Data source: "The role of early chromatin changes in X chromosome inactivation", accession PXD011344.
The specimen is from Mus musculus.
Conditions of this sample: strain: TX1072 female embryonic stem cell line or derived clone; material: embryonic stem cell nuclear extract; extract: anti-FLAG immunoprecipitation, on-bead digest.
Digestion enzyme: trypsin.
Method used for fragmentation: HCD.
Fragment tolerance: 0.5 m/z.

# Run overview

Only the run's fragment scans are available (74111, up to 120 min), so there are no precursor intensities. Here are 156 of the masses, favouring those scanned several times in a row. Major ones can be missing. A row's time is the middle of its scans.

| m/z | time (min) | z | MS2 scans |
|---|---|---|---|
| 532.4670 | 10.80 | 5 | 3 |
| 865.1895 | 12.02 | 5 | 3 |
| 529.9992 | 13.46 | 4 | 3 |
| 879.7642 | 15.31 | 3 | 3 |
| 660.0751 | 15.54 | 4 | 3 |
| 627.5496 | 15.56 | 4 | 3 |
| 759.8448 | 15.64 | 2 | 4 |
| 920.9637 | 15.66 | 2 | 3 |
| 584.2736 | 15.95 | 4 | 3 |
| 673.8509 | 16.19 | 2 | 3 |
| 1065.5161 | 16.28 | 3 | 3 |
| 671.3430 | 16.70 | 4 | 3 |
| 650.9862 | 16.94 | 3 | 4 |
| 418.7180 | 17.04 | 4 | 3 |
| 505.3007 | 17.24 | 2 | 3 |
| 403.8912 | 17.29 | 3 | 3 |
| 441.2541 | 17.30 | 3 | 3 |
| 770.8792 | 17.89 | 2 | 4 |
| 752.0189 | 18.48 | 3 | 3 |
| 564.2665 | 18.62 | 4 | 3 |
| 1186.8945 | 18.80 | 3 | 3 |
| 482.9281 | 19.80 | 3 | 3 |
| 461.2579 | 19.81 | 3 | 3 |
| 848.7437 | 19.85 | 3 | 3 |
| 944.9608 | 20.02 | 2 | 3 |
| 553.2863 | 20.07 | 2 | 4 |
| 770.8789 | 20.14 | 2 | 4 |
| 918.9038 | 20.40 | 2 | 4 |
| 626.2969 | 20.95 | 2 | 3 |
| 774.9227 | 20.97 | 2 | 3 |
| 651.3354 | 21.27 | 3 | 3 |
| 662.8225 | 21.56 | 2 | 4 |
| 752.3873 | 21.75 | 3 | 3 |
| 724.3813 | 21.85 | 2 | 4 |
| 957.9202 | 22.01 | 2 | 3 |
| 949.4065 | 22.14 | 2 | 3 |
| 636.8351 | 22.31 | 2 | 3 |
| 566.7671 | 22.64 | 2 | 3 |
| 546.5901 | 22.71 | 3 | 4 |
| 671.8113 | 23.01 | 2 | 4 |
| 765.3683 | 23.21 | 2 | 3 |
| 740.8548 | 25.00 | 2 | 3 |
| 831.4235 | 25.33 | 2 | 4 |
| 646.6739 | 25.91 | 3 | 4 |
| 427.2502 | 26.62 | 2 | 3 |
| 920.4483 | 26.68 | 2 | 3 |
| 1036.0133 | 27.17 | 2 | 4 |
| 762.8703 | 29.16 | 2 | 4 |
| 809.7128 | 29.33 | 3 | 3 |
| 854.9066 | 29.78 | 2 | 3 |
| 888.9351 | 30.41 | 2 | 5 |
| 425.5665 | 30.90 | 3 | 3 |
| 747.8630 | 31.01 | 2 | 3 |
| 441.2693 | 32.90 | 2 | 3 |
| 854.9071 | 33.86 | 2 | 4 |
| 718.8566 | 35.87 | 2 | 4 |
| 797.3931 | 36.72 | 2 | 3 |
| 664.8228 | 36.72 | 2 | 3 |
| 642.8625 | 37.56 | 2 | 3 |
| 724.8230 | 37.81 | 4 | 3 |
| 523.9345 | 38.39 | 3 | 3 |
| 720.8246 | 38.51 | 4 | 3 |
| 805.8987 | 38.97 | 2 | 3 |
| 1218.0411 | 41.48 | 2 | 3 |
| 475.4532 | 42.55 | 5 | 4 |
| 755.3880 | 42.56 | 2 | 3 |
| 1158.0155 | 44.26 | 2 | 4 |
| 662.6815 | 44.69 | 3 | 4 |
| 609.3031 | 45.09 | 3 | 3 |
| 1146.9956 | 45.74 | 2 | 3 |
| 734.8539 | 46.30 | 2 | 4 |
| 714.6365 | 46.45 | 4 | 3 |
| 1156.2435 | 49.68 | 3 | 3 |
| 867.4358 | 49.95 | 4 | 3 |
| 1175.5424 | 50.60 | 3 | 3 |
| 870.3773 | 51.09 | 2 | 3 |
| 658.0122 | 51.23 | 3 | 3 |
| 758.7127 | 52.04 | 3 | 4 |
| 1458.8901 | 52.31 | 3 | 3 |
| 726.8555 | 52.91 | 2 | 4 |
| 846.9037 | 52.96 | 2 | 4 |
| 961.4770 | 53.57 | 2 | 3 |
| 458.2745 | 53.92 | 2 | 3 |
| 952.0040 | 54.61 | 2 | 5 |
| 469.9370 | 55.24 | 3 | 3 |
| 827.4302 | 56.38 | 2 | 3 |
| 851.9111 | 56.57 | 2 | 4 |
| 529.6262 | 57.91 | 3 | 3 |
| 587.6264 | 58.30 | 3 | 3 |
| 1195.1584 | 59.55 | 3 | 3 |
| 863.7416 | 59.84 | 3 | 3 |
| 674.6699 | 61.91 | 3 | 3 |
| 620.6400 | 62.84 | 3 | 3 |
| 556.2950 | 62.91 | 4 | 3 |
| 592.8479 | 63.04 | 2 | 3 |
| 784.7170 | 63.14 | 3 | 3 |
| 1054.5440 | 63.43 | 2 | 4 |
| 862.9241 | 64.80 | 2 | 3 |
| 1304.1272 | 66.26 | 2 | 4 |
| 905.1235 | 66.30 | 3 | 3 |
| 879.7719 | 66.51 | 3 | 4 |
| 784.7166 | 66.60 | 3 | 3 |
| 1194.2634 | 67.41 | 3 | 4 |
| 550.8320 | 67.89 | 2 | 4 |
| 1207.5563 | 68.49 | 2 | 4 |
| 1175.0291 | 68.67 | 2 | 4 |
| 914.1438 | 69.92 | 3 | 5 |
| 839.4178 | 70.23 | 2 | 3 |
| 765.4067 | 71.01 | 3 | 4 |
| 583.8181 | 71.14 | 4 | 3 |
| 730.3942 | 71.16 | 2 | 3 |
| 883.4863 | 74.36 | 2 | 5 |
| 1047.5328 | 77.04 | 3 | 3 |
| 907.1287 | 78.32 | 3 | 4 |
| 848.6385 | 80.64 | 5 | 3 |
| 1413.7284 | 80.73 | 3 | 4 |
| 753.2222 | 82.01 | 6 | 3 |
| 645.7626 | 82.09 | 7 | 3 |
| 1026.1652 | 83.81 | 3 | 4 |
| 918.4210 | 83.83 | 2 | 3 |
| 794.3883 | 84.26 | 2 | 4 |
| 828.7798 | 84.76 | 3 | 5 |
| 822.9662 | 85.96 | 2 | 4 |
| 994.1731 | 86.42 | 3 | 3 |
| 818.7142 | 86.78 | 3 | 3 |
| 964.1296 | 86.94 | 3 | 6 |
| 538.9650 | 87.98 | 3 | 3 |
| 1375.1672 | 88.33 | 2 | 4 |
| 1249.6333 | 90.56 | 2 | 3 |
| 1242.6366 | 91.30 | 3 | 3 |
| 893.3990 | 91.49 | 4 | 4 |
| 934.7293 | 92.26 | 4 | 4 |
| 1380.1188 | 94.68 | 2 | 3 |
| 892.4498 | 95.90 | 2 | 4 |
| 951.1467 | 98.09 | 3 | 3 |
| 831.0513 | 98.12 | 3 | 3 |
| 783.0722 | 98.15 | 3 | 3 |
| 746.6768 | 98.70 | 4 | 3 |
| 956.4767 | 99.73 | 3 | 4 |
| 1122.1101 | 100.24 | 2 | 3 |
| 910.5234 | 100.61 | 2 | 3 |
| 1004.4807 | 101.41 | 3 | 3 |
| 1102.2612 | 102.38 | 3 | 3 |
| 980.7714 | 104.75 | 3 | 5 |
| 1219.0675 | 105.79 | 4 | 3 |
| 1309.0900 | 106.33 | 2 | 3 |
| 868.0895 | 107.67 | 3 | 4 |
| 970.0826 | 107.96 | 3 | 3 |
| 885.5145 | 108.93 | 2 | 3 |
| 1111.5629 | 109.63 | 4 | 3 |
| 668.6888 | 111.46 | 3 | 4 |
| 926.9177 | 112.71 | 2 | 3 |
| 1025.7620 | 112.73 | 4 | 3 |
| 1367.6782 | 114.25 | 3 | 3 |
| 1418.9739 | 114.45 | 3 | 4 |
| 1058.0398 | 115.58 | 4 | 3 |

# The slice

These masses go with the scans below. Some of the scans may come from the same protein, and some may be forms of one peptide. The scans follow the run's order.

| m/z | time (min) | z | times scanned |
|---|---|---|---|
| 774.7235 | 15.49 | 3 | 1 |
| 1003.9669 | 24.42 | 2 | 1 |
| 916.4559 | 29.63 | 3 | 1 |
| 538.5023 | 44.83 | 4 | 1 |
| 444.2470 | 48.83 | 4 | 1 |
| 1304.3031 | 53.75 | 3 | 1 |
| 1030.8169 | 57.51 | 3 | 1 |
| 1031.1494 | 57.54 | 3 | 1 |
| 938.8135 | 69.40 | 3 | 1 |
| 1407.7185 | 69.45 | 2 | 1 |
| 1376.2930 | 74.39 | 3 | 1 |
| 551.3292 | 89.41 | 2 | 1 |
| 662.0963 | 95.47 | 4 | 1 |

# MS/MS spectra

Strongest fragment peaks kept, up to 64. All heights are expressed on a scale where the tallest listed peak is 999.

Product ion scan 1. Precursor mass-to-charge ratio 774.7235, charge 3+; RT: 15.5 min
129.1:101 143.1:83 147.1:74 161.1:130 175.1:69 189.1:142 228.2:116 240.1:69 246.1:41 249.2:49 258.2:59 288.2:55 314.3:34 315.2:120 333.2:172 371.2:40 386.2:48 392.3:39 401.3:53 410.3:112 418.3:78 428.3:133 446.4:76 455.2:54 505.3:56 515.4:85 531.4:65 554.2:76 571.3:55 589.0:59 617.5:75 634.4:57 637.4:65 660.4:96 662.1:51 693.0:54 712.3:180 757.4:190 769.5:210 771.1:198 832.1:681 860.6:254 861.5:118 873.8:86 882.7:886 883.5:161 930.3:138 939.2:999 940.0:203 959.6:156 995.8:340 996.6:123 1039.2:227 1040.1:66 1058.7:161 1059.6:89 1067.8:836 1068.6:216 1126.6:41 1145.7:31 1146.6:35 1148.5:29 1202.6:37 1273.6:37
What it could be:
#1 STGSLLTPSRSESEKQEATWK - 99%
Protein: Rho GTPase-activating protein 21 (Arhgap21, Q6DFV3)
Peak labels: 129.1: y1-H2O+ | 147.1: y1+ | 161.1: a2+ | 189.1: b2+ | 228.2: b3-H2O+ | 246.1: b3+ | 315.2: b4-H2O+ or y2-H2O+ | 333.2: y2+ or b4+ | 418.3: a5+ | 428.3: b5-H2O+ | 446.4: b5+ | 505.3: y4+ | 531.4: a6+ | 634.4: y5+ | 660.4: b7+ | 662.1: y11++ | 712.3: y19+++ | 757.4: b8+ | 832.1: y14++ | 882.7: y15++ | 930.3: y16-H2O++ | 939.2: y16++ | 995.8: y17++ or b19++ | 1039.2: y18++ | 1058.7: y19-H2O++ | 1067.8: y19++

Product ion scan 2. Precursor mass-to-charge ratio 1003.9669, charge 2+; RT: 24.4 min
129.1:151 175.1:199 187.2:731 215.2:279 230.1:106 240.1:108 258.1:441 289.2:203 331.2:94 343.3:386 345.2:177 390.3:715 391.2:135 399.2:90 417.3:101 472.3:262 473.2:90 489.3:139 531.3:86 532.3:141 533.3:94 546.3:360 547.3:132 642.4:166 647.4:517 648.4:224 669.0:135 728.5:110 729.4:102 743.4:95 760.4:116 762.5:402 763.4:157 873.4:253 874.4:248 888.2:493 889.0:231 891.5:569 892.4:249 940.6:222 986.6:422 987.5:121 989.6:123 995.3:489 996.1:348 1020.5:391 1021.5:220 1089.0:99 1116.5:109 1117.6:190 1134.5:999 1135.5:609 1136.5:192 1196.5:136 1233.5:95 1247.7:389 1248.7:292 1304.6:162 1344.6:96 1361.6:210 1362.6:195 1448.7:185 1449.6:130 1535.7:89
What it could be:
#1 TIQESSNLNEEDTGVTNR - 99%
Protein: Rho GTPase-activating protein 21 (Arhgap21, Q6DFV3)
Peak labels: 175.1: y1+ | 187.2: a2+ | 215.2: b2+ | 289.2: y2+ | 343.3: b3+ | 390.3: y3+ | 391.2: y3+ 13C | 472.3: b4+ | 473.2: b4+ 13C | 489.3: y4+ | 531.3: a5+ | 546.3: y5+ | 547.3: y5+ 13C | 647.4: y6+ | 648.4: y6+ 13C | 743.4: b7-NH3+ | 760.4: b7+ | 762.5: y7+ | 763.4: y7+ 13C | 873.4: b8+ | 891.5: y8+ | 892.4: y8+ 13C | 987.5: b9+ | 995.3: precursor-H2O++ | 1020.5: y9+ | 1021.5: y9+ 13C | 1116.5: b10+ | 1117.6: y10-NH3+ | 1134.5: y10+ | 1135.5: y10+ 13C | 1247.7: y11+ | 1248.7: y11+ 13C | 1344.6: y12-NH3+ | 1361.6: y12+ | 1362.6: y12+ 13C | 1448.7: y13+ | 1449.6: y13+ 13C | 1535.7: y14+

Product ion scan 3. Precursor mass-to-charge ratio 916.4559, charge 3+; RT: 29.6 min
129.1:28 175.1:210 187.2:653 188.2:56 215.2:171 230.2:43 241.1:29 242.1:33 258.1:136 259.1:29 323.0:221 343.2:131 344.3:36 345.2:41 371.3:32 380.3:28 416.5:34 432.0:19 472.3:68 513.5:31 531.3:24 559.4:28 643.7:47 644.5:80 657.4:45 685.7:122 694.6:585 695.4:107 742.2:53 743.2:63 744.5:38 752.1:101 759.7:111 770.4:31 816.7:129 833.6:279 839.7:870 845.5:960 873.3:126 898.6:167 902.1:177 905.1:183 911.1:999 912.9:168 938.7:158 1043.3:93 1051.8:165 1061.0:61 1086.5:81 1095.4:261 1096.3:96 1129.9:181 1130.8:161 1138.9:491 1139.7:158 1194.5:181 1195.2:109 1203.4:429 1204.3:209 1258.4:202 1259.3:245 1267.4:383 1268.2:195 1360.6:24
Relative to scan 2, the neutral mass is about 740.43 Da heavier. The peaks in common include that scan's b2+, b3+, b4+, b8+ and y1+.
What it could be:
#1 TIQESSNLNEEDTGVTNRDLISRR - 99%
Protein: Rho GTPase-activating protein 21 (Arhgap21, Q6DFV3)
Peak labels: 175.1: y1+ | 187.2: a2+ | 215.2: b2+ | 323.0: y5++ | 343.2: b3+ | 380.3: y6++ | 472.3: b4+ | 513.5: y4-H2O+ | 559.4: b5+ | 644.5: y5+ | 694.6: y12++ | 752.1: y13++ | 816.7: y14++ | 845.5: y22+++ or a8+ | 873.3: b8+ | 898.6: y7-NH3+ | 1051.8: y18++ | 1095.4: y19++ | 1138.9: y20++ | 1203.4: y21++ | 1267.4: y22++ | 1360.6: b12+

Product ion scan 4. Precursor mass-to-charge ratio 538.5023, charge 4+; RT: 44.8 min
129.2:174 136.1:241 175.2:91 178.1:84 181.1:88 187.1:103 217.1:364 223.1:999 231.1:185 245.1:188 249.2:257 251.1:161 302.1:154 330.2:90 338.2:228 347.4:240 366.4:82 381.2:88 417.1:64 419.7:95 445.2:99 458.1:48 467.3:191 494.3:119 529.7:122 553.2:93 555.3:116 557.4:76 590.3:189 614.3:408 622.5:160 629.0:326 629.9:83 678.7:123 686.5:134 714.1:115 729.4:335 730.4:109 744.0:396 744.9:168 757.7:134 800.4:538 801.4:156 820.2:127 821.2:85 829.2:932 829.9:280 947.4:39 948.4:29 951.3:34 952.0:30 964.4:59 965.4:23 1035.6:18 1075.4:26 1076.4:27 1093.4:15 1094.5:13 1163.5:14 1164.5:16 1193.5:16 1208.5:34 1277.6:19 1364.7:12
What it could be:
#1 SYDEGLDDYREDAKLSFK - 99%
Protein: Rho GTPase-activating protein 21 (Arhgap21, Q6DFV3)
Peak labels: 129.2: y1-H2O+ | 136.1: imm. Y | 223.1: a2+ | 251.1: b2+ | 338.2: a3+ | 347.4: y6++ | 366.4: b3+ | 381.2: y3+ | 419.7: y10+++ | 458.1: y11+++ | 494.3: y4+ | 529.7: b9++ | 553.2: y14+++ or b14+++ | 622.5: y5+ | 629.0: y10++ | 686.5: y11++ | 729.4: b12++ | 744.0: y12++ | 800.4: y13++ | 829.2: y14++ | 951.3: y16++ | 1076.4: y9-NH3+

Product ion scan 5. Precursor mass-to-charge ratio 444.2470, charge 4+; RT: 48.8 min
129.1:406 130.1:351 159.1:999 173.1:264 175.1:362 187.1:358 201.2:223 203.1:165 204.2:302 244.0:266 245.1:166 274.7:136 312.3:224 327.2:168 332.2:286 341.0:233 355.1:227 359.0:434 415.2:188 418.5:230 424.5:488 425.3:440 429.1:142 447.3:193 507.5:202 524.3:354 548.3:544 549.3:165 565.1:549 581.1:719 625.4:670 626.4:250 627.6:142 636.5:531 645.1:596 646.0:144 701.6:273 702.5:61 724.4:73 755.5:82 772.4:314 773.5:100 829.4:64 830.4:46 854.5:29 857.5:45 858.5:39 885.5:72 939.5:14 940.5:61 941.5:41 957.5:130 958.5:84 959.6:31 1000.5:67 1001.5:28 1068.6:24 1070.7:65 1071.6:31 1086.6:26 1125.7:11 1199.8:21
What it could be:
#1 EGWLQFRPLVTDKGK - 99%
Protein: Rho GTPase-activating protein 21 (Arhgap21, Q6DFV3)
Peak labels: 129.1: y1-H2O+ | 159.1: imm. W | 187.1: b2+ | 204.2: y2+ | 274.7: y5++ | 332.2: y3+ | 355.1: b3-H2O+ | 429.1: y8++ or y4-H2O+ | 447.3: y4+ | 507.5: y9++ | 548.3: y5+ | 549.3: y5+ 13C | 581.1: y10++ | 645.1: y11++ | 701.6: y12++ | 857.5: y8+

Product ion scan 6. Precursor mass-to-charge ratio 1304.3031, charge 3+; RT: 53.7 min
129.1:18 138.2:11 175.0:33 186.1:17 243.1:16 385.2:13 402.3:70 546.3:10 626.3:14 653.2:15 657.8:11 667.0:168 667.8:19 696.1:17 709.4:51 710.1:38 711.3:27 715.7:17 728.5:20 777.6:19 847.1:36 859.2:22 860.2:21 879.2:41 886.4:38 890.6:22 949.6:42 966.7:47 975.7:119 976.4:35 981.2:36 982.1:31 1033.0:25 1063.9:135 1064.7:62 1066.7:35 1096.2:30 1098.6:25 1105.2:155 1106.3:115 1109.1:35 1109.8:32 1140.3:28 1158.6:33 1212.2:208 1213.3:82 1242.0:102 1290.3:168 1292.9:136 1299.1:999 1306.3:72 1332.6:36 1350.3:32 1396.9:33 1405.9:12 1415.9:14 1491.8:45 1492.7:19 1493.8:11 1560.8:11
What it could be:
#1 QTPQPLRHQSYILAVNDQETGSDTTCWLPNDARR - 60%
Protein: Rho GTPase-activating protein 21 (Arhgap21, Q6DFV3), if the peptide is right
Peak labels: 175.0: y1+ | 402.3: y3+ | 667.0: y11++ | 847.1: y15++ | 859.2: y23+++ | 975.7: y17++ | 1033.0: y18++ | 1290.3: b23++ | 1332.6: y11+

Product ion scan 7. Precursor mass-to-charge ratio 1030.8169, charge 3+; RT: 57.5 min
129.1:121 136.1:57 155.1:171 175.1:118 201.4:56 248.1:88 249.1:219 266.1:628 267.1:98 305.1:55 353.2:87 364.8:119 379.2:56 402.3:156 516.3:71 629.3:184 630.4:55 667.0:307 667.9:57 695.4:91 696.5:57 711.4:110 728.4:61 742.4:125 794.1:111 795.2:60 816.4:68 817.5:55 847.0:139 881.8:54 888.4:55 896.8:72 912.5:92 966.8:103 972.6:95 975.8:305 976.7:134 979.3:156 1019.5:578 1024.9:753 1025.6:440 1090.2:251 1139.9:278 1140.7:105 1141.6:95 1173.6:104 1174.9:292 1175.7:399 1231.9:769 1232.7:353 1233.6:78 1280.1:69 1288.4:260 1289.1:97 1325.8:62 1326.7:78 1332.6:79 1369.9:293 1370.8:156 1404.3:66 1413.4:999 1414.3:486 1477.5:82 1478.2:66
What it could be:
#1 HQSYILAVNDQETGSDTTCWLPNDARR - 99%
Protein: Rho GTPase-activating protein 21 (Arhgap21, Q6DFV3)
Peak labels: 136.1: imm. Y | 175.1: y1+ | 248.1: b2-H2O+ | 249.1: b2-NH3+ | 266.1: b2+ | 353.2: b3+ | 364.8: y6++ | 402.3: y3+ | 516.3: b4+ | 629.3: b5+ | 630.4: b5+ 13C | 667.0: y11++ | 711.4: y6-NH3+ | 728.4: y6+ | 742.4: b6+ | 847.0: y15++ | 912.5: b8+ | 975.8: y17++ | 1024.9: precursor-H2O+++ | 1090.2: y19++ | 1139.9: y20++ | 1174.9: y21++ | 1231.9: y22++ | 1288.4: y23++ | 1332.6: y11+ | 1369.9: y24++ | 1404.3: y25-H2O++ | 1413.4: y25++ | 1477.5: y26++

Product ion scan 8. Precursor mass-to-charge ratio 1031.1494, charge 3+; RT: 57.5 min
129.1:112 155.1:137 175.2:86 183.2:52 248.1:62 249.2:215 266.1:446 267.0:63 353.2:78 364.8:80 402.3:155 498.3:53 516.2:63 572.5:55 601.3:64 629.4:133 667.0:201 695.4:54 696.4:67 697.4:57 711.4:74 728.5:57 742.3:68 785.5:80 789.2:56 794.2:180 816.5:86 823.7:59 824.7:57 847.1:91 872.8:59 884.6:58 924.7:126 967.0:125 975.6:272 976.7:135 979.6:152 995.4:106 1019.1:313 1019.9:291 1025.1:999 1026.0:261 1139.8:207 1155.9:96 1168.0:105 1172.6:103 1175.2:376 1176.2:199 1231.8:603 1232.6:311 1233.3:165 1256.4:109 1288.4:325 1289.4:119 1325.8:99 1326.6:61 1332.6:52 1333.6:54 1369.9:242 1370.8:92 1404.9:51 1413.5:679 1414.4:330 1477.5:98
What it could be:
#1 HQSYILAVNDQETGSDTTCWLPNDARR isolated at M+1 - 85%
Protein: Rho GTPase-activating protein 21 (Arhgap21, Q6DFV3)
Peak labels: 175.2: y1+ | 248.1: b2-H2O+ | 249.2: b2-NH3+ | 266.1: b2+ | 353.2: b3+ | 364.8: y6++ | 402.3: y3+ | 498.3: b4-H2O+ | 516.2: b4+ | 601.3: a5+ | 629.4: b5+ | 667.0: y11++ | 711.4: y6-NH3+ | 728.5: y6+ | 742.3: b6+ | 785.5: a7+ | 847.1: y15++ | 884.6: a8+ | 975.6: y17++ | 1025.1: precursor-H2O+++ | 1139.8: y20++ | 1175.2: y21++ | 1231.8: y22++ or y10+ | 1288.4: y23++ | 1332.6: y11+ | 1333.6: y11+ 13C | 1369.9: y24++ | 1413.5: y25++ | 1477.5: y26++

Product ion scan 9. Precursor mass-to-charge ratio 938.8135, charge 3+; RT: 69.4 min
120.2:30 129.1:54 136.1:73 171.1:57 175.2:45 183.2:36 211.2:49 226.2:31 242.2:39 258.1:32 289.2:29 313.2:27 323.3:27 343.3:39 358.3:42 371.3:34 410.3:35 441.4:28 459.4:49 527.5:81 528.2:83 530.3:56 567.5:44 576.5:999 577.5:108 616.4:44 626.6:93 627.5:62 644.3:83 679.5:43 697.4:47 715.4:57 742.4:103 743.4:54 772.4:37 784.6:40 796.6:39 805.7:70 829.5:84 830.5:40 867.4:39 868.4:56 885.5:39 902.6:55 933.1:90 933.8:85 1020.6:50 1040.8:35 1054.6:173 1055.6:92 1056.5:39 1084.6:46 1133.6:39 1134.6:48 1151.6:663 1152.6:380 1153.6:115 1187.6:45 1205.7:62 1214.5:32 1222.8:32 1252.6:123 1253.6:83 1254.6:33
What it could be:
#1 VAATSTLASTSQSPLFTPPQSPDQINR - 99%
Protein: Rho GTPase-activating protein 21 (Arhgap21, Q6DFV3)
Peak labels: 120.2: imm. F | 171.1: b2+ | 175.2: y1+ | 242.2: b3+ | 289.2: y2+ | 343.3: b4+ | 528.2: y9++ | 530.3: y4+ | 576.5: y10++ | 616.4: a7+ | 644.3: b7+ | 697.4: b8-H2O+ | 715.4: b8+ | 742.4: y6+ | 743.4: y6+ 13C | 829.5: y7+ | 830.5: y7+ 13C | 885.5: b10-H2O+ | 933.1: precursor-H2O+++ | 1054.6: y9+ | 1055.6: y9+ 13C | 1151.6: y10+ | 1152.6: y10+ 13C | 1187.6: b13-H2O+ | 1205.7: b13+ | 1252.6: y11+ | 1253.6: y11+ 13C

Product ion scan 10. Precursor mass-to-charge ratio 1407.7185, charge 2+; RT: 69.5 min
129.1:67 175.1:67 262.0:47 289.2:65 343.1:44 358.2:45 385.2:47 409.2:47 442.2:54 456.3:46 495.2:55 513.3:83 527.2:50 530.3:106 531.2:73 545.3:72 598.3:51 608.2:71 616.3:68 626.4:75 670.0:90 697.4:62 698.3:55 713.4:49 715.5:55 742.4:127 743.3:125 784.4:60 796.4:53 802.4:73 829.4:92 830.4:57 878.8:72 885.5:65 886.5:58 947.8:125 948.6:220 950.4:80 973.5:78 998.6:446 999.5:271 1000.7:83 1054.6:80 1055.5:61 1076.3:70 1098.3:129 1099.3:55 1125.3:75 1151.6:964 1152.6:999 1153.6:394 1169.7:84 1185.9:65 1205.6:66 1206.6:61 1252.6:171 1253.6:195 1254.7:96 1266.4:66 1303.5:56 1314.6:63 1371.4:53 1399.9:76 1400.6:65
The same neutral mass as scan 9, at another charge and at about the same time. Shared peaks include that scan's y1+, y2+, y4+, y6+, y7+, y9+, y10+ and y11+.
What it could be:
#1 VAATSTLASTSQSPLFTPPQSPDQINR - 99%
Protein: Rho GTPase-activating protein 21 (Arhgap21, Q6DFV3)
Peak labels: 175.1: y1+ | 289.2: y2+ | 385.2: y3-NH3+ | 513.3: b6-H2O+ or y4-NH3+ | 530.3: y4+ | 531.2: b6+ | 616.3: a7+ | 626.4: b7-H2O+ | 697.4: b8-H2O+ | 715.5: b8+ | 742.4: y6+ | 784.4: b9-H2O+ | 802.4: b9+ | 829.4: y7+ | 830.4: y7+ 13C | 885.5: b10-H2O+ | 1054.6: y9+ | 1055.5: y9+ 13C | 1151.6: y10+ | 1205.6: b13+ | 1206.6: b13+ 13C | 1252.6: y11+

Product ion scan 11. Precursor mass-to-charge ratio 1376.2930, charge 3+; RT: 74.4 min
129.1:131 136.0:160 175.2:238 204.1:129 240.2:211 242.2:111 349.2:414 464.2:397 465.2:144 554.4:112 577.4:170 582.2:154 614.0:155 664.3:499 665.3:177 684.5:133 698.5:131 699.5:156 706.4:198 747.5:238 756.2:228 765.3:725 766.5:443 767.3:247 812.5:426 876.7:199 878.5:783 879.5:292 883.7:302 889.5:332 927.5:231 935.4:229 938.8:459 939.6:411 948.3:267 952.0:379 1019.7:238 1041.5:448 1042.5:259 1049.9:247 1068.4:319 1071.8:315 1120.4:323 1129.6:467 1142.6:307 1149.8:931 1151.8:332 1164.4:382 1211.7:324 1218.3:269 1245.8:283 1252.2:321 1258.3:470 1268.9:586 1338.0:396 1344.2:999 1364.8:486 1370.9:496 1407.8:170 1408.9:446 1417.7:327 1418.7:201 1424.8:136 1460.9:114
What it could be:
#1 STS(+79.97)PETKHSEFLSIAGTTTSDYSTTSSTTYLTSLDSSR - 80%
#2 ST(+79.97)SPETKHSEFLSIAGTTTSDYSTTSSTTYLTSLDSSR - 10%
#3 S(+79.97)TSPETKHSEFLSIAGTTTSDYSTTSSTTYLTSLDSSR - 5%
Too few site-determining ions to place the modification firmly.
Protein: Rho GTPase-activating protein 21 (Arhgap21, Q6DFV3)
Peak labels for the first candidate: 136.0: imm. Y | 175.2: y1+ | 349.2: y3+ | 464.2: y4+ | 465.2: y4+ 13C | 577.4: y5+ | 582.2: b5+ | 664.3: y6+ | 665.3: y6+ 13C | 756.2: b13++ | 765.3: y7+ | 878.5: y8+ | 879.5: y8+ 13C | 927.5: b17++ | 935.4: y17++ | 948.3: b8+ | 1019.7: b19-H2O++ | 1041.5: y9+ | 1042.5: y9+ 13C | 1071.8: b20++ | 1129.6: b21++ | 1142.6: y10+ | 1164.4: b10+ | 1245.8: b23-H2O++ | 1252.2: y24++ | 1258.3: y35+++ | 1408.9: y27++ | 1417.7: y13+ | 1418.7: y13+ 13C

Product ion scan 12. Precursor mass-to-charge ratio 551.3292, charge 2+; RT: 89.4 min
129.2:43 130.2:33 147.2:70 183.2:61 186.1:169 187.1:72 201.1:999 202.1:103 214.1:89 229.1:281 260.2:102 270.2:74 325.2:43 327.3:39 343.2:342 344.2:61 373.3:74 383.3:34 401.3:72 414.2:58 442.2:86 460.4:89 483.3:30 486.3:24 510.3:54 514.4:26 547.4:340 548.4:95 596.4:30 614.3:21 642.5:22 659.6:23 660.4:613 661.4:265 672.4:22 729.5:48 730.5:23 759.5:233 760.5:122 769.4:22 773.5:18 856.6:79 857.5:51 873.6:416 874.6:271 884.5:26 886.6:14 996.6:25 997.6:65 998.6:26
What it could be:
#1 DLNVISSLLK - 99%
Protein: Rho GTPase-activating protein 21 (Arhgap21, Q6DFV3) (or a close relative)
Peak labels: 129.2: y1-H2O+ | 147.2: y1+ | 201.1: a2+ | 229.1: b2+ | 260.2: y2+ | 325.2: b3-H2O+ | 343.2: b3+ | 373.3: y3+ | 414.2: a4+ | 442.2: b4+ | 460.4: y4+ | 547.4: y5+ | 548.4: y5+ 13C | 614.3: a6+ | 660.4: y6+ | 661.4: y6+ 13C | 729.5: b7+ | 730.5: b7+ 13C | 759.5: y7+ | 760.5: y7+ 13C | 856.6: y8-NH3+ | 857.5: y8-NH3+ 13C | 873.6: y8+ | 874.6: y8+ 13C

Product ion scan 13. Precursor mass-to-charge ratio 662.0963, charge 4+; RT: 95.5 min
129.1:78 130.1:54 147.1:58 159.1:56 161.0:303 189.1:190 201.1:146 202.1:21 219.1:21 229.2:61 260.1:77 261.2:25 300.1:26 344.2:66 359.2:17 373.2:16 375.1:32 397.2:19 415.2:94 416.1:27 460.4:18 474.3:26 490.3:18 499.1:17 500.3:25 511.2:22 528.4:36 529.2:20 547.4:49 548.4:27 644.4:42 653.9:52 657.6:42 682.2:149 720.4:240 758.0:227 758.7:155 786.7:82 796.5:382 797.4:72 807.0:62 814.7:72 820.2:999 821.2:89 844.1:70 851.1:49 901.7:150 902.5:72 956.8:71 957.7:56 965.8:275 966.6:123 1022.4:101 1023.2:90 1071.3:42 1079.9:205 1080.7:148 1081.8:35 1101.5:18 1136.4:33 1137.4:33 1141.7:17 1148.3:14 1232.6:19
Against scan 12, this peptide measures about 1543.71 Da heavier. The peaks in common include that scan's y1+, y4+ and y5+.
What it could be:
#1 GMADIDIQDDKWRDLNVISSLLK - 99%
Protein: Rho GTPase-activating protein 21 (Arhgap21, Q6DFV3)
Peak labels: 129.1: y1-H2O+ | 147.1: y1+ | 159.1: imm. W | 161.0: a2+ | 189.1: b2+ | 375.1: b4+ | 460.4: y4+ | 547.4: y5+ | 682.2: y17+++ | 720.4: y18+++ | 758.0: y19+++ | 758.7: b20+++ | 786.7: y13++ | 796.5: y20+++ or b21+++ | 820.2: y21+++ | 844.1: y14++ | 901.7: y15++ | 965.8: y16++ | 1022.4: y17++ | 1079.9: y18++ | 1136.4: y19++ | 1137.4: b20++

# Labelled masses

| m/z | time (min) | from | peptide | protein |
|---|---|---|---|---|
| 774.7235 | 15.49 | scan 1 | STGSLLTPSRSESEKQEATWK | Arhgap21 |
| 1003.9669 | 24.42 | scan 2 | TIQESSNLNEEDTGVTNR | Arhgap21 |
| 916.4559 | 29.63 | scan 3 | TIQESSNLNEEDTGVTNRDLISRR | Arhgap21 |
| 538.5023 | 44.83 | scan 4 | SYDEGLDDYREDAKLSFK | Arhgap21 |
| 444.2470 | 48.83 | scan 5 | EGWLQFRPLVTDKGK | Arhgap21 |
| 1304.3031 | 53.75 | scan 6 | QTPQPLRHQSYILAVNDQETGSDTTCWLPNDARR (uncertain) | Arhgap21, if the peptide is right |
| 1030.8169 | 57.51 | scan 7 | HQSYILAVNDQETGSDTTCWLPNDARR | Arhgap21 |
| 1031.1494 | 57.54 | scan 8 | HQSYILAVNDQETGSDTTCWLPNDARR isolated at M+1 | Arhgap21 |
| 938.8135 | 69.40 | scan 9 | VAATSTLASTSQSPLFTPPQSPDQINR | Arhgap21 |
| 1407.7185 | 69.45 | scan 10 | VAATSTLASTSQSPLFTPPQSPDQINR | Arhgap21 |
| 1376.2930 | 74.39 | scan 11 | STS(+79.97)PETKHSEFLSIAGTTTSDYSTTSSTTYLTSLDSSR (site uncertain) | Arhgap21 |
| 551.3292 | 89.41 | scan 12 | DLNVISSLLK | Arhgap21 (or a close relative) |
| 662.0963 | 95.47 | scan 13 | GMADIDIQDDKWRDLNVISSLLK | Arhgap21 |

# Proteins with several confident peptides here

- Scans 1, 2, 3, 4, 5, 7, 8, 9, 10, 11, 12 and 13: 10 peptides of Rho GTPase-activating protein 21 (Arhgap21, Q6DFV3). These scans cover residues 747-773, 875-892, 929-943, 1028-1051, 1196-1218, 1553-1590, 1729-1749 and 1886-1912 of its 1945 residues. 1 of the peptides could also come from a close relative. Scan 6 may belong here too.